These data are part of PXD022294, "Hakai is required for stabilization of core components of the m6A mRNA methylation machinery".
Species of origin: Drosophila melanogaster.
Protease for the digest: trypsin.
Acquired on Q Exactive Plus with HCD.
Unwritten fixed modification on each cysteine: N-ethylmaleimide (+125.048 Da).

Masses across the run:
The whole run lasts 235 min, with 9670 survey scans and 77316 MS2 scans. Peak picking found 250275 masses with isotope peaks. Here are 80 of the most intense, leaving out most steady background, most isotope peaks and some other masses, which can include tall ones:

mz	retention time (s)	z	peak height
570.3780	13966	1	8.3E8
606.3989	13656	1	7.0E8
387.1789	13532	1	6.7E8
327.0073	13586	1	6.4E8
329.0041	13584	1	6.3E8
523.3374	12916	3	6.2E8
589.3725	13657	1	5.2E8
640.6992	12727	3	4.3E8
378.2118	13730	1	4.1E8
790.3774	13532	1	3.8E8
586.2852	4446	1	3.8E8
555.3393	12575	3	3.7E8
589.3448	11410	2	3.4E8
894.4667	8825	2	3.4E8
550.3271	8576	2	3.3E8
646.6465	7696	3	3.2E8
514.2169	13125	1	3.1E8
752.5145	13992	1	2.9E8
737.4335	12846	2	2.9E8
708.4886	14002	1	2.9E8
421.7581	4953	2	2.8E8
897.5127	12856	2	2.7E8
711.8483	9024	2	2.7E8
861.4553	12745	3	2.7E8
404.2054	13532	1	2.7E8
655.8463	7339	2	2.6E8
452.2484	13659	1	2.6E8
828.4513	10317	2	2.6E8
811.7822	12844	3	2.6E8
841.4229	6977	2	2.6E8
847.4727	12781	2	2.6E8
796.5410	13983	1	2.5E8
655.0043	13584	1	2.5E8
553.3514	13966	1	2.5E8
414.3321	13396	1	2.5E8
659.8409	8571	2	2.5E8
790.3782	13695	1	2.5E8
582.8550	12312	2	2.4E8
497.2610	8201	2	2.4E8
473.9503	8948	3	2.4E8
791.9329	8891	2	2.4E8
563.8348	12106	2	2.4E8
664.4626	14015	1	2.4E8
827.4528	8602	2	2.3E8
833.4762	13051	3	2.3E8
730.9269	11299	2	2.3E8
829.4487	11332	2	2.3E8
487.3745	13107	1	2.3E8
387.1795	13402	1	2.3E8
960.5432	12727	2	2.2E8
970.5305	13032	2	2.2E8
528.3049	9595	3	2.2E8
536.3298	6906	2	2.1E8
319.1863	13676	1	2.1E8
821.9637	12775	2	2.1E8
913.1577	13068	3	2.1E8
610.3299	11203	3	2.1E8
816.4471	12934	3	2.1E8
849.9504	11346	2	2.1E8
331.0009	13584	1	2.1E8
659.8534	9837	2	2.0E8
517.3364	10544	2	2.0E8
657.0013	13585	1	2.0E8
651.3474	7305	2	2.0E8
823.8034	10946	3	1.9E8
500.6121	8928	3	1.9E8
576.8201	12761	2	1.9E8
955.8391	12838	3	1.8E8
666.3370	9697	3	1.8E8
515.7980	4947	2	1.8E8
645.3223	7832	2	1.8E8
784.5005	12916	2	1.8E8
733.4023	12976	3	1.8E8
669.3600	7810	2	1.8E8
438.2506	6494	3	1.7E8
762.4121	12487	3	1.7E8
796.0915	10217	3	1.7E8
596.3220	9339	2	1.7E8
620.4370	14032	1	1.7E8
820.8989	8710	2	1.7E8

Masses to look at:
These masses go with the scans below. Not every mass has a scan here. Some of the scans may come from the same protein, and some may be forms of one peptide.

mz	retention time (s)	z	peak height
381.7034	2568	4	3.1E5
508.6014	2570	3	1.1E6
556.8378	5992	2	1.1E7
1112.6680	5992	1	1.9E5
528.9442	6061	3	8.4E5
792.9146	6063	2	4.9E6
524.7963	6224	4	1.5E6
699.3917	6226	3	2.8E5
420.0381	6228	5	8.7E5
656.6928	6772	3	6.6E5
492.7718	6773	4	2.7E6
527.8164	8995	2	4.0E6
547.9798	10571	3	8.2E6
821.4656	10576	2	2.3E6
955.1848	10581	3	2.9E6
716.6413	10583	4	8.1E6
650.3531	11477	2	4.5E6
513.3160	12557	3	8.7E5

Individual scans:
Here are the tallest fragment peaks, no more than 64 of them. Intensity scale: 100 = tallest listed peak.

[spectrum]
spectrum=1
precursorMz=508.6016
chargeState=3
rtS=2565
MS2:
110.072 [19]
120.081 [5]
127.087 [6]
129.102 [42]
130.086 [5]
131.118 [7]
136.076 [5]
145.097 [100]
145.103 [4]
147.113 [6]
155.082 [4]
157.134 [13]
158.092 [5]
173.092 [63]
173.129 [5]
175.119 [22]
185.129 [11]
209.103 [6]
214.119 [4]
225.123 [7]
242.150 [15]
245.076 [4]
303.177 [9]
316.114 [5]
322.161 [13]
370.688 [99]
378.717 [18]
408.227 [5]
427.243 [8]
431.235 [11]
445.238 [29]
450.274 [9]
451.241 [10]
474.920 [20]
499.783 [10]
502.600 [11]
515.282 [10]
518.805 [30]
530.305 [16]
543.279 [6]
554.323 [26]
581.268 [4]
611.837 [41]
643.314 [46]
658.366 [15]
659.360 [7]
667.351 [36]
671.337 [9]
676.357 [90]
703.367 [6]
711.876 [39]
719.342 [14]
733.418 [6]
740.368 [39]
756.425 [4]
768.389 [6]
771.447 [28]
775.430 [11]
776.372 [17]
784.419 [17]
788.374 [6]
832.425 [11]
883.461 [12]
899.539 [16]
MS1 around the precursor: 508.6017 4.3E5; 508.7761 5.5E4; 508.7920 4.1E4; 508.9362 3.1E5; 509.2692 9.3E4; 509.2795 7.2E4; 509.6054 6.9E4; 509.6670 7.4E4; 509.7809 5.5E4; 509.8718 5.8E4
Putative peptide: TAEDAHKLQNIQR
Conf.: confident
Ions assigned: H immonium (110.072) | a2 (145.097) | b2-18 (155.082) | y1-17 (158.092) | b2 (173.092) | y1 (175.119) | internal-AH (209.103) | internal-LQ (242.150) | internal-ED (245.076) | y2 (303.177) | internal-AED (316.114) | y10^3+ (408.227) | y7^2+ (450.274) | y11^3+ (451.241) | y12^3+ (474.920) | precursor-18^3+ (502.600) | y8^2+ (518.805) | y4 (530.305) | y9^2+ (554.323) | y10^2+ (611.837) | y5 (658.366) | y11-18^2+ (667.351) | y11^2+ (676.357) | y12-17^2+ (703.367) | y12^2+ (711.876) | y6 (771.447) | y7 (899.539)

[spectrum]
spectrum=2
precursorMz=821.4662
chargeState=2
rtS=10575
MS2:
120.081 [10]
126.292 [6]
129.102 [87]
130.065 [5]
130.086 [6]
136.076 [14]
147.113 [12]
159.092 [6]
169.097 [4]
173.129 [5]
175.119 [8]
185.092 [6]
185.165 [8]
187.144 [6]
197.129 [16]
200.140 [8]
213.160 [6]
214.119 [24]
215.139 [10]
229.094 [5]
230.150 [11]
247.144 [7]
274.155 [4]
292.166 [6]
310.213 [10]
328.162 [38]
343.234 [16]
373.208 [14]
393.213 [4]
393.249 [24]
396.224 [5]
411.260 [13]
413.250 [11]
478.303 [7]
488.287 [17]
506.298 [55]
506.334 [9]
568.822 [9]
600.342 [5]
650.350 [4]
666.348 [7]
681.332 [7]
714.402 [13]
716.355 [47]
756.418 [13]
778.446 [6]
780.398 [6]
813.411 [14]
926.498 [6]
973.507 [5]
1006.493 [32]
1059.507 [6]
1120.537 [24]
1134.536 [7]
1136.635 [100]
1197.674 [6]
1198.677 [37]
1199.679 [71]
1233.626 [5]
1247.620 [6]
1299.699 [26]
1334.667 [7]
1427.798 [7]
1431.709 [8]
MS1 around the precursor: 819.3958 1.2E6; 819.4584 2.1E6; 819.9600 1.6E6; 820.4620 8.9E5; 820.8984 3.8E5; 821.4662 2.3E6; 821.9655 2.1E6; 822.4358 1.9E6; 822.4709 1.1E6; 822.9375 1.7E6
Putative peptide: LTKYPLLFENLYK
Conf.: confident
Ions assigned: F immonium (120.081) | y1-18 (129.102) | y1-17 (130.086) | Y immonium (136.076) | y1 (147.113) | a2 (187.144) | b2-18 (197.129) | b2 (215.139) | y2-18 (292.166) | b3 (343.234) | internal-TKY (393.213) | a4 (478.303) | b4-18 (488.287) | b4 (506.298) | y9^2+ (568.822) | internal-PLLFE (600.342) | y10^2+ (650.350) | y5 (666.348) | y11^2+ (714.402) | y12-17^2+ (756.418) | y6 (813.411) | y7 (926.498) | y9 (1136.635) | y10 (1299.699) | y11 (1427.798)

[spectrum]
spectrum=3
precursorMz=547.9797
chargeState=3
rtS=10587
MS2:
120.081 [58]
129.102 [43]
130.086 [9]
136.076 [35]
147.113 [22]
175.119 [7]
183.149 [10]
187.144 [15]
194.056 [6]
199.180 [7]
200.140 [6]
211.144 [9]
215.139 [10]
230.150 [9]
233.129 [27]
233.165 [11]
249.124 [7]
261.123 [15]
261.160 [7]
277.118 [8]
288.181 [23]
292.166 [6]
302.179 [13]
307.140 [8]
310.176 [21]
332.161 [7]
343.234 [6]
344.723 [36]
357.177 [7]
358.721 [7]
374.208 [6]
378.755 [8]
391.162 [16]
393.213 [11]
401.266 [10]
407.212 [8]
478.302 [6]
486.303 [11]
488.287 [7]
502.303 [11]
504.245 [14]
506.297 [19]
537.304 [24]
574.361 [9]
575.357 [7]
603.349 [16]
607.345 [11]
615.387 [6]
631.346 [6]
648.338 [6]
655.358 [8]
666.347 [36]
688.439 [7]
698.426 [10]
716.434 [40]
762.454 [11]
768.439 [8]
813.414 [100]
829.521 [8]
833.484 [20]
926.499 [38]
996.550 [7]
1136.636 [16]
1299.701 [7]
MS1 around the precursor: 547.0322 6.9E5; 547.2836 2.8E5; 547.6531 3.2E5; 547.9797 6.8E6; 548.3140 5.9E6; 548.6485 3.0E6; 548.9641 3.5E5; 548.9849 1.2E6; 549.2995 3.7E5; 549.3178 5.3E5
Same neutral mass as scan 2, at another charge and at about the same time. Shared peaks include that scan's b3, b4, y1, y5, y6, y7, y9 and y10.
Putative peptide: LTKYPLLFENLYK
Conf.: confident
Ions assigned: F immonium (120.081) | y1-18 (129.102) | y1-17 (130.086) | Y immonium (136.076) | y1 (147.113) | internal-PL-28 (183.149) | a2 (187.144) | internal-PL (211.144) | b2 (215.139) | internal-TK (230.150) | internal-YP-28 (233.129) | internal-LF-28 (233.165) | internal-FE-28 (249.124) | internal-YP (261.123) | internal-LF (261.160) | internal-FE (277.118) | y2-18 (292.166) | b5^2+ (302.179) | y2 (310.176) | b3 (343.234) | internal-ENL (357.177) | b6^2+ (358.721) | internal-YPL (374.208) | internal-FEN (391.162) | internal-TKY (393.213) | y6^2+ (407.212) | a4 (478.302) | b4-18 (488.287) | internal-KYPL (502.303) | internal-LFEN (504.245) | b4 (506.297) | y4 (537.304) | a5 (575.357) | b5 (603.349) | y5-18 (648.338) | y5 (666.347) | a6 (688.439) | b6-18 (698.426) | b6 (716.434) | y6 (813.414) | b7 (829.521) | y7 (926.499) | y9 (1136.636) | y10 (1299.701)

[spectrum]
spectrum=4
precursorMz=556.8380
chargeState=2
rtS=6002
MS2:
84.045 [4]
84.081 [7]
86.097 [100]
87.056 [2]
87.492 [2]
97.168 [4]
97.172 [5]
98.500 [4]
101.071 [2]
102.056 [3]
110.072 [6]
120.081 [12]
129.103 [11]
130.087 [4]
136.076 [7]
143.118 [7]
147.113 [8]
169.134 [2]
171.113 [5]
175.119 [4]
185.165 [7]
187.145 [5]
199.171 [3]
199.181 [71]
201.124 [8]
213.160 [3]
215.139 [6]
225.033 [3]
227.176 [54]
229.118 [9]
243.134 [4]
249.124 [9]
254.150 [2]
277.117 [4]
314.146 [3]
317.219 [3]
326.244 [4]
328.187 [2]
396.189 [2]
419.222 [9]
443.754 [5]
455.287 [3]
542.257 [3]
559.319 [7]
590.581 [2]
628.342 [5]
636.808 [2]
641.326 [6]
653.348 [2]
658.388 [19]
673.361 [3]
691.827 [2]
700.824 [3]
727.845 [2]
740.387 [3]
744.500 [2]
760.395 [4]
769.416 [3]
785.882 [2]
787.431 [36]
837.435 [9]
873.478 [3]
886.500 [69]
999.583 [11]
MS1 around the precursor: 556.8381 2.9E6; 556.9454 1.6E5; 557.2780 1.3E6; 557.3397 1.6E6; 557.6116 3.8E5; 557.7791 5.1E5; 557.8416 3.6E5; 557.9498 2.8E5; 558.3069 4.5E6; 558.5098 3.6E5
Putative peptide: ILVEVNQAVK
Conf.: confident
Ions assigned: E-18 immonium (84.045) | K-17 immonium (84.081) | L/I immonium (86.097) | N immonium (87.056) | Q immonium (101.071) | E immonium (102.056) | y1-18 (129.103) | y1-17 (130.087) | internal-AV-28 (143.118) | y1 (147.113) | internal-AV (171.113) | internal-LV-28 (185.165) | a2 (199.181) | internal-VE-28 (201.124) | internal-LV (213.160) | b2 (227.176) | internal-VE (229.118) | internal-NQA (314.146) | y3 (317.219) | b3 (326.244) | internal-VEV (328.187) | y8^2+ (443.754) | b4 (455.287) | y5 (559.319) | y6 (658.388) | y7-18 (769.416) | y7 (787.431) | y8 (886.500) | y9 (999.583)

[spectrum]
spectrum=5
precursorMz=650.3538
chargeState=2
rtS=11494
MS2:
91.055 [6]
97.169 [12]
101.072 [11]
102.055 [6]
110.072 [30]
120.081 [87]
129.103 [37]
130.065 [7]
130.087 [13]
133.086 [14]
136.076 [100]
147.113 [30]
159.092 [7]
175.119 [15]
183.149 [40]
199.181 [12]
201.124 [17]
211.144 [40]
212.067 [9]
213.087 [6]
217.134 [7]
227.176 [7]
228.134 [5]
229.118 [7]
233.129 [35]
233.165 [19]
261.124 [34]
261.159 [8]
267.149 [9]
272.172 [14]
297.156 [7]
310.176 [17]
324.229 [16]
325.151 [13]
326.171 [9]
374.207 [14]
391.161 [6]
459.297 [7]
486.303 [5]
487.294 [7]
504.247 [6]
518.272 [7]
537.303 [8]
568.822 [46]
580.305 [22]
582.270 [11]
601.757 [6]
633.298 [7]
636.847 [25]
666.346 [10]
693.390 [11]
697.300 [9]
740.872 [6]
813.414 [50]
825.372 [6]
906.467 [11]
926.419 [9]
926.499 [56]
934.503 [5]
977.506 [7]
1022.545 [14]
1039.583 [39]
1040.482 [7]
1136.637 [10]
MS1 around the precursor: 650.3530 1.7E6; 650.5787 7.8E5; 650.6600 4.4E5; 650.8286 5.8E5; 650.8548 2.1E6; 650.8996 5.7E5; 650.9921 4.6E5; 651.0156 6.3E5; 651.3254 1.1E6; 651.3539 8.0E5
Compared with scan 3, the neutral mass is about 342.22 Da lighter. Recurring here: scan 3's y1, y2, y4, y5, y6, y7 and y9. Moved by the same mass: scan 3's b5 to 261.124 (b2 here), b6 to 374.207 (b3 here), b7 to 487.294 (b4 here).
Putative peptide: YPLLFENLYK
Conf.: confident
Ions assigned: E immonium (102.055) | F immonium (120.081) | y1-18 (129.103) | y1-17 (130.087) | Y immonium (136.076) | y1 (147.113) | internal-PL-28 (183.149) | internal-LL-28 (199.181) | internal-PL (211.144) | internal-LL (227.176) | internal-NL (228.134) | a2 (233.129) | internal-LF-28 (233.165) | b2 (261.124) | internal-LF (261.159) | y2 (310.176) | internal-PLL (324.229) | b3 (374.207) | internal-FEN (391.161) | a4 (459.297) | b4 (487.294) | internal-LFEN (504.247) | y4 (537.303) | y9^2+ (568.822) | y5 (666.346) | y6 (813.414) | y7 (926.499) | y8 (1039.583) | y9 (1136.637)

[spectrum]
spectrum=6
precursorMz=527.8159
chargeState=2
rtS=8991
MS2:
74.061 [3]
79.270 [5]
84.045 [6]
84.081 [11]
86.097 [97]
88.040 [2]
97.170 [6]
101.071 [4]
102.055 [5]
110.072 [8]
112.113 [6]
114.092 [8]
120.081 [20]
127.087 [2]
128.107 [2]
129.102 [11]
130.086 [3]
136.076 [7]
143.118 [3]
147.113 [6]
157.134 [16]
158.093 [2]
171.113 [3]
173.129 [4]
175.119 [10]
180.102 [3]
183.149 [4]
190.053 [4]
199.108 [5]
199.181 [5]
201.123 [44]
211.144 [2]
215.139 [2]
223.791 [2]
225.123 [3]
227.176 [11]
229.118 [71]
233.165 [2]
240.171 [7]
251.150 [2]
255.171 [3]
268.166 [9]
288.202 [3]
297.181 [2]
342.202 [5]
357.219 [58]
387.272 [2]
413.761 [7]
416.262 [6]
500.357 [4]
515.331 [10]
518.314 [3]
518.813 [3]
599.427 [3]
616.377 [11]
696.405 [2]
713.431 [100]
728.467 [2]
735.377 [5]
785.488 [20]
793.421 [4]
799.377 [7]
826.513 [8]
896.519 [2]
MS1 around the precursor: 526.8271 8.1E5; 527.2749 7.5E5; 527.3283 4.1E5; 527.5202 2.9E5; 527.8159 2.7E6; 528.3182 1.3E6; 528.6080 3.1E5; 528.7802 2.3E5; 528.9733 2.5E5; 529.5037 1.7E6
Putative peptide: DLLPTVLQR
Conf.: confident
Ions assigned: T immonium (74.061) | Q-17 immonium (84.045) | L/I immonium (86.097) | a1 (88.040) | Q immonium (101.071) | y1-17 (158.093) | internal-PT-28 (171.113) | y1 (175.119) | internal-LP-28 (183.149) | internal-PT (199.108) | internal-LL-28 (199.181) | a2 (201.123) | internal-LP (211.144) | internal-LL (227.176) | b2 (229.118) | b3 (342.202) | y6^2+ (357.219) | y7^2+ (413.761) | y3 (416.262) | y4 (515.331) | precursor-18^2+ (518.813) | y5 (616.377) | y6-17 (696.405) | y6 (713.431) | y7 (826.513)

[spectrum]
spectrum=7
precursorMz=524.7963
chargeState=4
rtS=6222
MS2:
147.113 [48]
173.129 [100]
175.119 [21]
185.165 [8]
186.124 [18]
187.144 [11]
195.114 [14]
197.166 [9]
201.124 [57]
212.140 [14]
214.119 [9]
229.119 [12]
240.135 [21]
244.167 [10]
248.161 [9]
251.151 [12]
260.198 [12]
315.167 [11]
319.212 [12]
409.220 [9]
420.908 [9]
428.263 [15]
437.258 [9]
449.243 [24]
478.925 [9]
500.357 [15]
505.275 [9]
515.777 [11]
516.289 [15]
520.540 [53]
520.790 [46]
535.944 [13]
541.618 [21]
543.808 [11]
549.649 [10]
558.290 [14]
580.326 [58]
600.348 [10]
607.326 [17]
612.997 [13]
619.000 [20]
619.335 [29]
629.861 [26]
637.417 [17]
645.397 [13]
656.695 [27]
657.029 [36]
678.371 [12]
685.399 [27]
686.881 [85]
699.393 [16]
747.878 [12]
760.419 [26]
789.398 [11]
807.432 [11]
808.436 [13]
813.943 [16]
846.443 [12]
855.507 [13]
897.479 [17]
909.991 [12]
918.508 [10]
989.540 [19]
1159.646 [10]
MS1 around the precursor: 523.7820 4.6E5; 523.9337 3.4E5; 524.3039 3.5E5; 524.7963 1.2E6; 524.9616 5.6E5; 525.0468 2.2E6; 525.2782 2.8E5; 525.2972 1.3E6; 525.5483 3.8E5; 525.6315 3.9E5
Putative peptide: KLDLTQHHLIHDGNLTIK
Conf.: confident
Ions assigned: y1 (147.113) | y2 (260.198) | y11^3+ (420.908) | y8^2+ (449.243) | precursor-17^4+ (520.540) | precursor-17^4+ isotope (520.790) | b14^3+ (541.618) | b9^2+ (543.808) | b10^2+ (600.348) | b16^3+ (612.997) | y16^3+ (619.000) | y16^3+ isotope (619.335) | y6 (645.397) | y17^3+ (656.695) | y17^3+ isotope (657.029) | precursor^3+ (699.393) | y7 (760.419) | y14^2+ (813.943) | y8 (897.479) | b16-18^2+ (909.991)
Further peaks fit a co-eluting peptide: SLNVGLATADRNITK (3+, m/z 524.96): b2 (201.124) | y2 (248.161) | b3 (315.167) | y8 (918.508) | y9 (989.540) | y11 (1159.646)

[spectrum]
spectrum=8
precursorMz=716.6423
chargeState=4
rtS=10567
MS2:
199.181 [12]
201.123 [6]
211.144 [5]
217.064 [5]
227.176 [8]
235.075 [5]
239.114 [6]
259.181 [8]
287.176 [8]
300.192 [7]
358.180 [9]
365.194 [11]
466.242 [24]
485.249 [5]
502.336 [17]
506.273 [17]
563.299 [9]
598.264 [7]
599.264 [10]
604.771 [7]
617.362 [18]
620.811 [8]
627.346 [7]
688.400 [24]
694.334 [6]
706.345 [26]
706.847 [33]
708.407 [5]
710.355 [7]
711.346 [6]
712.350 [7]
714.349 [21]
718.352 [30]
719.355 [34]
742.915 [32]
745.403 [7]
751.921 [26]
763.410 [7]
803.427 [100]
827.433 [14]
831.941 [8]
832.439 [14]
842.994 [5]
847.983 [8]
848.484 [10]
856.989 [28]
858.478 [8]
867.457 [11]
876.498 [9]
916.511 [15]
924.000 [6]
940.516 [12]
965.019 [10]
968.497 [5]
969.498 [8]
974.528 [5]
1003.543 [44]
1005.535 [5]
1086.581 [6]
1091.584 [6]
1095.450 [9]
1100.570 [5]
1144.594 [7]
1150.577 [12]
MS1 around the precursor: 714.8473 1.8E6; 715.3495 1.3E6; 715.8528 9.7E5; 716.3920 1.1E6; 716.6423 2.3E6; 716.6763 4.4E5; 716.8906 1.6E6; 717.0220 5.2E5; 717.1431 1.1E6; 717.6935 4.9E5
Putative peptide: NLHTPLSITNKPVSPIM[Oxidation]SIDADTLIR at M+1
Conf.: confident
Ions assigned: internal-LI-28 (199.181) | internal-LS (201.123) | internal-PL (211.144) | internal-M[Oxidation]S-18 (217.064) | internal-LI (227.176) | internal-M[Oxidation]S (235.075) | internal-HT (239.114) | internal-PIM[Oxidation] (358.180) | b3 (365.194) | b4 (466.242) | y4 (502.336) | b5 (563.299) | y5 (617.362) | y6 (688.400) | b13^2+ (708.407) | b14-18^2+ (742.915) | b7-18 (745.403) | b14^2+ (751.921) | b7 (763.410) | y7 (803.427) | b16-18^2+ (847.983) | b16-17^2+ (848.484) | b16^2+ (856.989) | b8-18 (858.478) | b8 (876.498) | y8 (916.511) | b18-18^2+ (965.019) | y9 (1003.543) | y10-64 (1086.581) | b10 (1091.584) | y10 (1150.577)

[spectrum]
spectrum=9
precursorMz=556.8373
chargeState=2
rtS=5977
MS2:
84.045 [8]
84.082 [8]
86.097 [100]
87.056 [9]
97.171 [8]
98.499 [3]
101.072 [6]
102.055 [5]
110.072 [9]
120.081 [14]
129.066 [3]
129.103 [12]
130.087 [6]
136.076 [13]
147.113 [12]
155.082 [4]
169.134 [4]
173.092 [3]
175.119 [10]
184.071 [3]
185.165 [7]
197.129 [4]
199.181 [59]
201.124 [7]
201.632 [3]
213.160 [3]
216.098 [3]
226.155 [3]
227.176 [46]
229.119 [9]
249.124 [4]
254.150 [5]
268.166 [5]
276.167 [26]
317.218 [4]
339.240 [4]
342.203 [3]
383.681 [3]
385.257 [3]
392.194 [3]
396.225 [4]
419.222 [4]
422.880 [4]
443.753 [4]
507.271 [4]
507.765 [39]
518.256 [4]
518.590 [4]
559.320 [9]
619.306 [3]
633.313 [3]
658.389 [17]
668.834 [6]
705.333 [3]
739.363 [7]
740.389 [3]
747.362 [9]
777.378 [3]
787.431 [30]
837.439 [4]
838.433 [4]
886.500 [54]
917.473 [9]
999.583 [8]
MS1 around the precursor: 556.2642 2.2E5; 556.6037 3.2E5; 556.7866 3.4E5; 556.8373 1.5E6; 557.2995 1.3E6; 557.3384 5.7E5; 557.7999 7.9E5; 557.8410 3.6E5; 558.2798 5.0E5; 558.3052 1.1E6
Same precursor as scan 4 and at about the same time. Recurring here: that scan's y1, y3, y5, y6, y7, y8, y8^2+ and y9.
Putative peptide: ILVEVNQAVK
Conf.: confident
Ions assigned: E-18 immonium (84.045) | K-17 immonium (84.082) | L/I immonium (86.097) | N immonium (87.056) | Q immonium (101.072) | E immonium (102.055) | y1-18 (129.103) | y1-17 (130.087) | y1 (147.113) | internal-LV-28 (185.165) | a2 (199.181) | internal-VE-28 (201.124) | internal-LV (213.160) | b2 (227.176) | internal-VE (229.119) | y3 (317.218) | internal-LVE (342.203) | y8^2+ (443.753) | y5 (559.320) | y6 (658.389) | y7 (787.431) | y8 (886.500) | y9 (999.583)
Further peaks fit a co-eluting peptide: VPGIQDIDTR (2+, m/z 557.30): y1 (175.119) | b2 (197.129) | b3 (254.150) | y2 (276.167) | y5 (619.306) | y6 (747.362) | b8 (838.433) | y8 (917.473)

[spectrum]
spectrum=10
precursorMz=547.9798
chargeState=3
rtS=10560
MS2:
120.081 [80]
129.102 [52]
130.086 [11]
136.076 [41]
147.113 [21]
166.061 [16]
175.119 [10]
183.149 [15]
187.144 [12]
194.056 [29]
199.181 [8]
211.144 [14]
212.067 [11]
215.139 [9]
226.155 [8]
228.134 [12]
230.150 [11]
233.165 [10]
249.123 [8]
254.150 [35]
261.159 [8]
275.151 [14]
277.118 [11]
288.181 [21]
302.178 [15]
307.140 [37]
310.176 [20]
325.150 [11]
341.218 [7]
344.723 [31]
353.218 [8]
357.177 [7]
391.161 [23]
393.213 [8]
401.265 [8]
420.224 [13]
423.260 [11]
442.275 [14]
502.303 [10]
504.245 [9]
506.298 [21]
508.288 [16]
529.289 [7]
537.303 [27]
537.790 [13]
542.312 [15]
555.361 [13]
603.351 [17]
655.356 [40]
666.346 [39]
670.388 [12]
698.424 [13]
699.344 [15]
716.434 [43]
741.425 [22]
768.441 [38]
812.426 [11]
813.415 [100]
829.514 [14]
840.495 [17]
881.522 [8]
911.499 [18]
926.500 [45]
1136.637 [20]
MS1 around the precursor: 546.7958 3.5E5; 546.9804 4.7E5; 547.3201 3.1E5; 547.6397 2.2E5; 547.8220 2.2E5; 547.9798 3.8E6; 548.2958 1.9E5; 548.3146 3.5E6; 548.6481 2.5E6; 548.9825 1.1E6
The same neutral mass as scan 2, in a different charge state and at about the same time. The peaks in common include scan 2's b2, b4, y1, y5, y6, y7 and y9.
Putative peptide: LTKYPLLFENLYK
Conf.: confident
Ions assigned: F immonium (120.081) | y1-18 (129.102) | y1-17 (130.086) | Y immonium (136.076) | y1 (147.113) | internal-PL-28 (183.149) | a2 (187.144) | internal-PL (211.144) | b2 (215.139) | internal-NL (228.134) | internal-TK (230.150) | internal-LF-28 (233.165) | internal-FE-28 (249.123) | internal-LF (261.159) | internal-FE (277.118) | b5^2+ (302.178) | y2 (310.176) | internal-ENL (357.177) | internal-FEN (391.161) | internal-TKY (393.213) | y3 (423.260) | internal-KYPL (502.303) | internal-LFEN (504.245) | b4 (506.298) | y4 (537.303) | b5 (603.351) | y5 (666.346) | b6-18 (698.424) | b6 (716.434) | y6 (813.415) | b7 (829.514) | y7 (926.500) | y9 (1136.637)

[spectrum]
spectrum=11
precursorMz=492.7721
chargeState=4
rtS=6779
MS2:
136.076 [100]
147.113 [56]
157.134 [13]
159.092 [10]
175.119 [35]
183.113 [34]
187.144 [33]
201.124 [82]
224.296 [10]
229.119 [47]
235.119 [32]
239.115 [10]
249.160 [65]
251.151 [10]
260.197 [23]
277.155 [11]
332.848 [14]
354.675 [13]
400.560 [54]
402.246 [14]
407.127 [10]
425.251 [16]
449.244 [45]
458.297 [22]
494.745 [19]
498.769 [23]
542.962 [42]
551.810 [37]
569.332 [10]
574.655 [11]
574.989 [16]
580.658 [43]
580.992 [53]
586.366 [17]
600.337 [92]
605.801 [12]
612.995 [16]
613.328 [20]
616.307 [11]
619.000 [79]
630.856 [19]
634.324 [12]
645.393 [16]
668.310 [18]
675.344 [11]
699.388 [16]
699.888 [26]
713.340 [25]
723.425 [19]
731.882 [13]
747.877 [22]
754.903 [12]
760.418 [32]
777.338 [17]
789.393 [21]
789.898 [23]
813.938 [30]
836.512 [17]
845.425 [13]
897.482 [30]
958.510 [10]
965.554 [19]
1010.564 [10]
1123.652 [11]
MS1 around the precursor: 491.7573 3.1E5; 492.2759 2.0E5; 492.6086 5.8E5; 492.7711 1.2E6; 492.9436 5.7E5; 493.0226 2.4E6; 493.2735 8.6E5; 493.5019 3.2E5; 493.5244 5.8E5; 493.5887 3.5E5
Relative to scan 7, the neutral mass is about 128.10 Da lighter. The peaks in common include that scan's y1, y2, y6, y7, y8, y8^2+, y14^2+ and y16^3+.
Putative peptide: LDLTQHHLIHDGNLTIK
Conf.: confident
Ions assigned: y1 (147.113) | a2 (201.124) | b2 (229.119) | y2 (260.197) | y8^2+ (449.244) | y14^3+ (542.962) | y15^3+ (580.658) | y15^3+ isotope (580.992) | y16^3+ (619.000) | y11^2+ (630.856) | y6 (645.393) | y12^2+ (699.388) | y12^2+ isotope (699.888) | b13^2+ (747.877) | y13-17^2+ (754.903) | y7 (760.418) | y14^2+ (813.938) | b7 (845.425) | y8 (897.482) | b8 (958.510) | y9 (1010.564) | y10 (1123.652)

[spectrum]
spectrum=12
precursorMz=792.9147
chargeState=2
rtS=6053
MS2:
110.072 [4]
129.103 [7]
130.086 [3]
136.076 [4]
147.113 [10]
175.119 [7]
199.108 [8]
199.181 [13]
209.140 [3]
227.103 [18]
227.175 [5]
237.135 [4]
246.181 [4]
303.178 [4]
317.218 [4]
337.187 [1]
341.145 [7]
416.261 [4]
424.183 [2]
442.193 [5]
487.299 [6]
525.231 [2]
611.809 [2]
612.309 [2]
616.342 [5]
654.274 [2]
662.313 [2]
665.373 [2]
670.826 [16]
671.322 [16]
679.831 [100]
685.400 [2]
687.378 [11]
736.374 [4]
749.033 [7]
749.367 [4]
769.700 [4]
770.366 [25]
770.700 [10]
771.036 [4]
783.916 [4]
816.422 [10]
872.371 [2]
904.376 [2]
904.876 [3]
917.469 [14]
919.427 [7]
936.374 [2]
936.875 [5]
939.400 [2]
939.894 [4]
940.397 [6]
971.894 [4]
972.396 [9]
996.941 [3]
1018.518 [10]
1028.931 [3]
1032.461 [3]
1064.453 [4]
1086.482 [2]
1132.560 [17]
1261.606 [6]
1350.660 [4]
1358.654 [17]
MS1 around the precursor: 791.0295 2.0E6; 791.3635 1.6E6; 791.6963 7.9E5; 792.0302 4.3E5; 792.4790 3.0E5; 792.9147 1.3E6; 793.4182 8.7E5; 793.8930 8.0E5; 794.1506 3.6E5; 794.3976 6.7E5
Putative peptide: LLPENTTEAEAIQR
Conf.: confident
Ions assigned: y1 (175.119) | internal-PE-28 (199.108) | a2 (199.181) | internal-PE (227.103) | b2 (227.175) | y2 (303.178) | internal-PEN (341.145) | y3 (416.261) | internal-PENT (442.193) | y4 (487.299) | y5 (616.342) | y12-18^2+ (670.826) | y12-17^2+ (671.322) | y12^2+ (679.831) | y6 (687.378) | y13^2+ (736.374) | precursor-18^2+ (783.916) | y7 (816.422) | y8 (917.469) | y9 (1018.518) | y10 (1132.560) | y11 (1261.606) | y12 (1358.654)

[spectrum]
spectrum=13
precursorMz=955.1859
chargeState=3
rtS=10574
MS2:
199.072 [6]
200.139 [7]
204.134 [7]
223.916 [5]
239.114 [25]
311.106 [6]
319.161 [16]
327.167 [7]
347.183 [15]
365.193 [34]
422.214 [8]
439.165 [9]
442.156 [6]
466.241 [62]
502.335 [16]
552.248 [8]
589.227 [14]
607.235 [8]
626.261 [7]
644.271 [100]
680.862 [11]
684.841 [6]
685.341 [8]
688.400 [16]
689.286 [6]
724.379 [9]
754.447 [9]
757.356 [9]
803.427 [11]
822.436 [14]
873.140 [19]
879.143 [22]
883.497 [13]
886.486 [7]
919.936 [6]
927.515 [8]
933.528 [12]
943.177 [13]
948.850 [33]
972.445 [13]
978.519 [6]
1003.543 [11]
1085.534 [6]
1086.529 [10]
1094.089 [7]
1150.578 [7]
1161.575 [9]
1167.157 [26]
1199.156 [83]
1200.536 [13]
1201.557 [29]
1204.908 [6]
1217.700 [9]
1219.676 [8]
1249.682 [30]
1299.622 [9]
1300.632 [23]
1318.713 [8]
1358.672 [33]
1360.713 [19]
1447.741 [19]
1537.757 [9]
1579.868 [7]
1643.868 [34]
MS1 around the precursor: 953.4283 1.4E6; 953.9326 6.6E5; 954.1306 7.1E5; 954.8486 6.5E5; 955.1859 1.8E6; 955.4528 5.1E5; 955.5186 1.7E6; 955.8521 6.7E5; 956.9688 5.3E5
Putative peptide: NLHTPLSITNKPVSPIM[Oxidation]SIDADTLIR at M+1
Conf.: probable
Ions assigned: a2 (200.139) | internal-HT (239.114) | b3-18 (347.183) | b3 (365.193) | b4 (466.241) | y4 (502.335) | y12^2+ (680.862) | y6 (688.400) | y13^2+ (724.379) | y7 (803.427) | y15^2+ (822.436) | y24^3+ (879.143) | y16^2+ (886.486) | precursor-18^3+ (948.850) | y9 (1003.543) | y20^2+ (1094.089) | y10 (1150.578) | y22-64^2+ (1167.157) | y22^2+ (1199.156) | b11 (1219.676) | y23^2+ (1249.682) | y12 (1360.713) | y13 (1447.741) | y15-64 (1579.868) | y15 (1643.868)

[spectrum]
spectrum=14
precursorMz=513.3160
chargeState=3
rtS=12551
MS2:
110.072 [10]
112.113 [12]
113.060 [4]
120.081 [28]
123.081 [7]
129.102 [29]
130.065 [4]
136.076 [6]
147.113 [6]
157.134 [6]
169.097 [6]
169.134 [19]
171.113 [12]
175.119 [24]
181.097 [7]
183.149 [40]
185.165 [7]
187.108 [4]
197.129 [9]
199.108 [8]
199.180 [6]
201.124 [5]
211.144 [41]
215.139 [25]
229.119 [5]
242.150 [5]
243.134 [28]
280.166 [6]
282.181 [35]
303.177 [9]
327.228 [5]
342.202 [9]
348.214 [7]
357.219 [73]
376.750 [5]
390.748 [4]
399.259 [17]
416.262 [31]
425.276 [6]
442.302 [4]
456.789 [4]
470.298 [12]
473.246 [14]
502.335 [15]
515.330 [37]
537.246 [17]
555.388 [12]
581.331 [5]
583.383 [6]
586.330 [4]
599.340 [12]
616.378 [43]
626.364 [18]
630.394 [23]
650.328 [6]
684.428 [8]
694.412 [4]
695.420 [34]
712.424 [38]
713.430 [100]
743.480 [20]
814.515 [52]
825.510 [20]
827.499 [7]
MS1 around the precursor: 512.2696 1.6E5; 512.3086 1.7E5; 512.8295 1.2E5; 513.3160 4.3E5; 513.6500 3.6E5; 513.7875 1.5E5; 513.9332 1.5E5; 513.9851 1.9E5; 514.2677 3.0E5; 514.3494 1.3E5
Relative to scan 6, this peptide measures about 483.31 Da heavier. Shared peaks include scan 6's y1, y3, y4, y5, y6 and y6^2+. Moved by the same mass: that scan's b2 to 712.424 (b6 here), b3 to 825.510 (b7 here).
Putative peptide: LELKDLLPTVLQR
Conf.: confident
Ions assigned: internal-PT-28 (171.113) | y1 (175.119) | internal-PT-18 (181.097) | internal-LP-28 (183.149) | internal-PT (199.108) | internal-TV (201.124) | internal-LP (211.144) | a2 (215.139) | internal-DL (229.119) | internal-LQ (242.150) | b2 (243.134) | y2 (303.177) | internal-DLL (342.202) | y6-18^2+ (348.214) | y6^2+ (357.219) | y3 (416.262) | internal-LLPT (425.276) | y8^2+ (470.298) | y4 (515.330) | b5-18 (581.331) | b5 (599.340) | y5 (616.378) | a6 (684.428) | b6-18 (694.412) | y6-18 (695.420) | b6 (712.424) | y6 (713.430) | b7 (825.510)

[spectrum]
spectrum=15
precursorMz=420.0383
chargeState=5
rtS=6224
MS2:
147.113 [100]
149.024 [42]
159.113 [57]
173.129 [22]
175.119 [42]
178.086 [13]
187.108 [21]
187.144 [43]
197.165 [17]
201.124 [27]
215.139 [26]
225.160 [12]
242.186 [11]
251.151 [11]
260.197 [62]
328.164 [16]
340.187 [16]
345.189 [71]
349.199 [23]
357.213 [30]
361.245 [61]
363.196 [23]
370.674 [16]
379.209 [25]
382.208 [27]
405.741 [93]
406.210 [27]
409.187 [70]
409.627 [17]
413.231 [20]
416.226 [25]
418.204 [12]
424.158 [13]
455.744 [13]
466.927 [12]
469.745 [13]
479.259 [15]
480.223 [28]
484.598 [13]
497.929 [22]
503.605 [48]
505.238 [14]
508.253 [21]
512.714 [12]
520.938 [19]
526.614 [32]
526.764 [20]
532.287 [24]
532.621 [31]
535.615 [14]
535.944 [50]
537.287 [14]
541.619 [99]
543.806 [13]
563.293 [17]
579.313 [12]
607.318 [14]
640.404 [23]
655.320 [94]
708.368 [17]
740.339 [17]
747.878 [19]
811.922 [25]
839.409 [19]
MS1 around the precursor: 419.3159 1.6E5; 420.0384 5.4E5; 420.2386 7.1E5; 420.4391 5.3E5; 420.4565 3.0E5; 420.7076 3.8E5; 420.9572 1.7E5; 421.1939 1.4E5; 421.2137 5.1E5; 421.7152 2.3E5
Same neutral mass as scan 7, at another charge and at about the same time. Shared peaks include that scan's b9^2+, b14^3+, y1 and y2.
Putative peptide: KLDLTQHHLIHDGNLTIK
Conf.: confident
Ions assigned: y1 (147.113) | b2-17 (225.160) | b2 (242.186) | y2 (260.197) | b3-17 (340.187) | b3 (357.213) | y3 (361.245) | internal-HDGN (424.158) | internal-LIHD (479.259) | b12^3+ (484.598) | b13^3+ (503.605) | b14^3+ (541.619) | b9^2+ (543.806) | b15^3+ (579.313) | b14^2+ (811.922)
Further peaks fit a co-eluting peptide: HKEVDVMVNFASM[Oxidation]R (4+, m/z 420.46): y1 (175.119) | y3 (409.187) | y4 (480.223) | b6 (708.368) | b7 (839.409)

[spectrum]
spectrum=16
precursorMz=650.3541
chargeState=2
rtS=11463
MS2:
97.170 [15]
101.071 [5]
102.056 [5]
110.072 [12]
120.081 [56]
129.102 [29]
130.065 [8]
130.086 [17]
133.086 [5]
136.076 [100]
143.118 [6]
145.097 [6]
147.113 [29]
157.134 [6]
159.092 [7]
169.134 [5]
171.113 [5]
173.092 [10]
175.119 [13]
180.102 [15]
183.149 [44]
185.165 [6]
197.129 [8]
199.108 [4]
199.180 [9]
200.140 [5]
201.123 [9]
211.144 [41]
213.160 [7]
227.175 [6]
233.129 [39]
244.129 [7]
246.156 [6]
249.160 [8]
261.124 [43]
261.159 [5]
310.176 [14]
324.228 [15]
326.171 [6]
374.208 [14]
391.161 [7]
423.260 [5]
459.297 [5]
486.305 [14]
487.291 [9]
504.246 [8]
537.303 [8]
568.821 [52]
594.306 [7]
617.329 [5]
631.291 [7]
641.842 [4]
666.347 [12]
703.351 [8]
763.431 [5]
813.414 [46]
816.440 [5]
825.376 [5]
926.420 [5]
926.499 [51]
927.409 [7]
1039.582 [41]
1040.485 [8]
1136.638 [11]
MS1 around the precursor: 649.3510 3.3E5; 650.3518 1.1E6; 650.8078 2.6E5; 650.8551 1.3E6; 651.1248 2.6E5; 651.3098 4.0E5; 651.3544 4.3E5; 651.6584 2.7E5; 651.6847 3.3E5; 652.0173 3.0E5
Same precursor as scan 5. Recurring here: that scan's y2, y4, y5, y6, y7, y8, y9 and y9^2+.
Putative peptide: YPLLFENLYK
Conf.: confident
Ions assigned: E immonium (102.056) | F immonium (120.081) | y1-18 (129.102) | y1-17 (130.086) | Y immonium (136.076) | y1 (147.113) | internal-PL-28 (183.149) | internal-LL-28 (199.180) | internal-PL (211.144) | internal-LL (227.175) | a2 (233.129) | b2 (261.124) | internal-LF (261.159) | y2 (310.176) | internal-PLL (324.228) | b3 (374.208) | internal-FEN (391.161) | y3 (423.260) | a4 (459.297) | b4 (487.291) | internal-LFEN (504.246) | y4 (537.303) | y9^2+ (568.821) | precursor-17^2+ (641.842) | y5 (666.347) | y6 (813.414) | y7 (926.499) | y8 (1039.582) | y9 (1136.638)

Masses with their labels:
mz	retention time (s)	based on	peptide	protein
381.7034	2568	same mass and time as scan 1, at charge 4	TAEDAHKLQNIQR	RhoGEF2
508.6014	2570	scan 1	TAEDAHKLQNIQR	RhoGEF2
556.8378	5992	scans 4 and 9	ILVEVNQAVK	RhoGEF2
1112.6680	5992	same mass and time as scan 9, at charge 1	ILVEVNQAVK	RhoGEF2
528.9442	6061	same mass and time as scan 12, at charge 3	LLPENTTEAEAIQR	RhoGEF2
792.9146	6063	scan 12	LLPENTTEAEAIQR	RhoGEF2
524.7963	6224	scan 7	KLDLTQHHLIHDGNLTIK	RhoGEF2
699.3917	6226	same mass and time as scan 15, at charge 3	KLDLTQHHLIHDGNLTIK	RhoGEF2
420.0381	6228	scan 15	KLDLTQHHLIHDGNLTIK	RhoGEF2
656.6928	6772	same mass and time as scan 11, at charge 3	LDLTQHHLIHDGNLTIK	RhoGEF2
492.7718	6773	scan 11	LDLTQHHLIHDGNLTIK	RhoGEF2
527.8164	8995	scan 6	DLLPTVLQR	RhoGEF2
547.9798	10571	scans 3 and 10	LTKYPLLFENLYK	RhoGEF2
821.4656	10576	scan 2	LTKYPLLFENLYK	RhoGEF2
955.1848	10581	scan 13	NLHTPLSITNKPVSPIM[Oxidation]SIDADTLIR at M+1	RhoGEF2
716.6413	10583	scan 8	NLHTPLSITNKPVSPIM[Oxidation]SIDADTLIR at M+1	RhoGEF2
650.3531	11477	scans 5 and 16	YPLLFENLYK	RhoGEF2
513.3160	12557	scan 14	LELKDLLPTVLQR	RhoGEF2

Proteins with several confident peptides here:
- Scans 1, 2, 3, 4, 5, 6, 7, 8, 9, 10, 11, 12, 13, 14, 15 and 16: 10 peptides of Shar pei/DRhoGEF2 (RhoGEF2, O44381). These scans cover residues 1675-1700, 1705-1718, 1726-1748, 1762-1779 and 1809-1834 of its 2559 residues.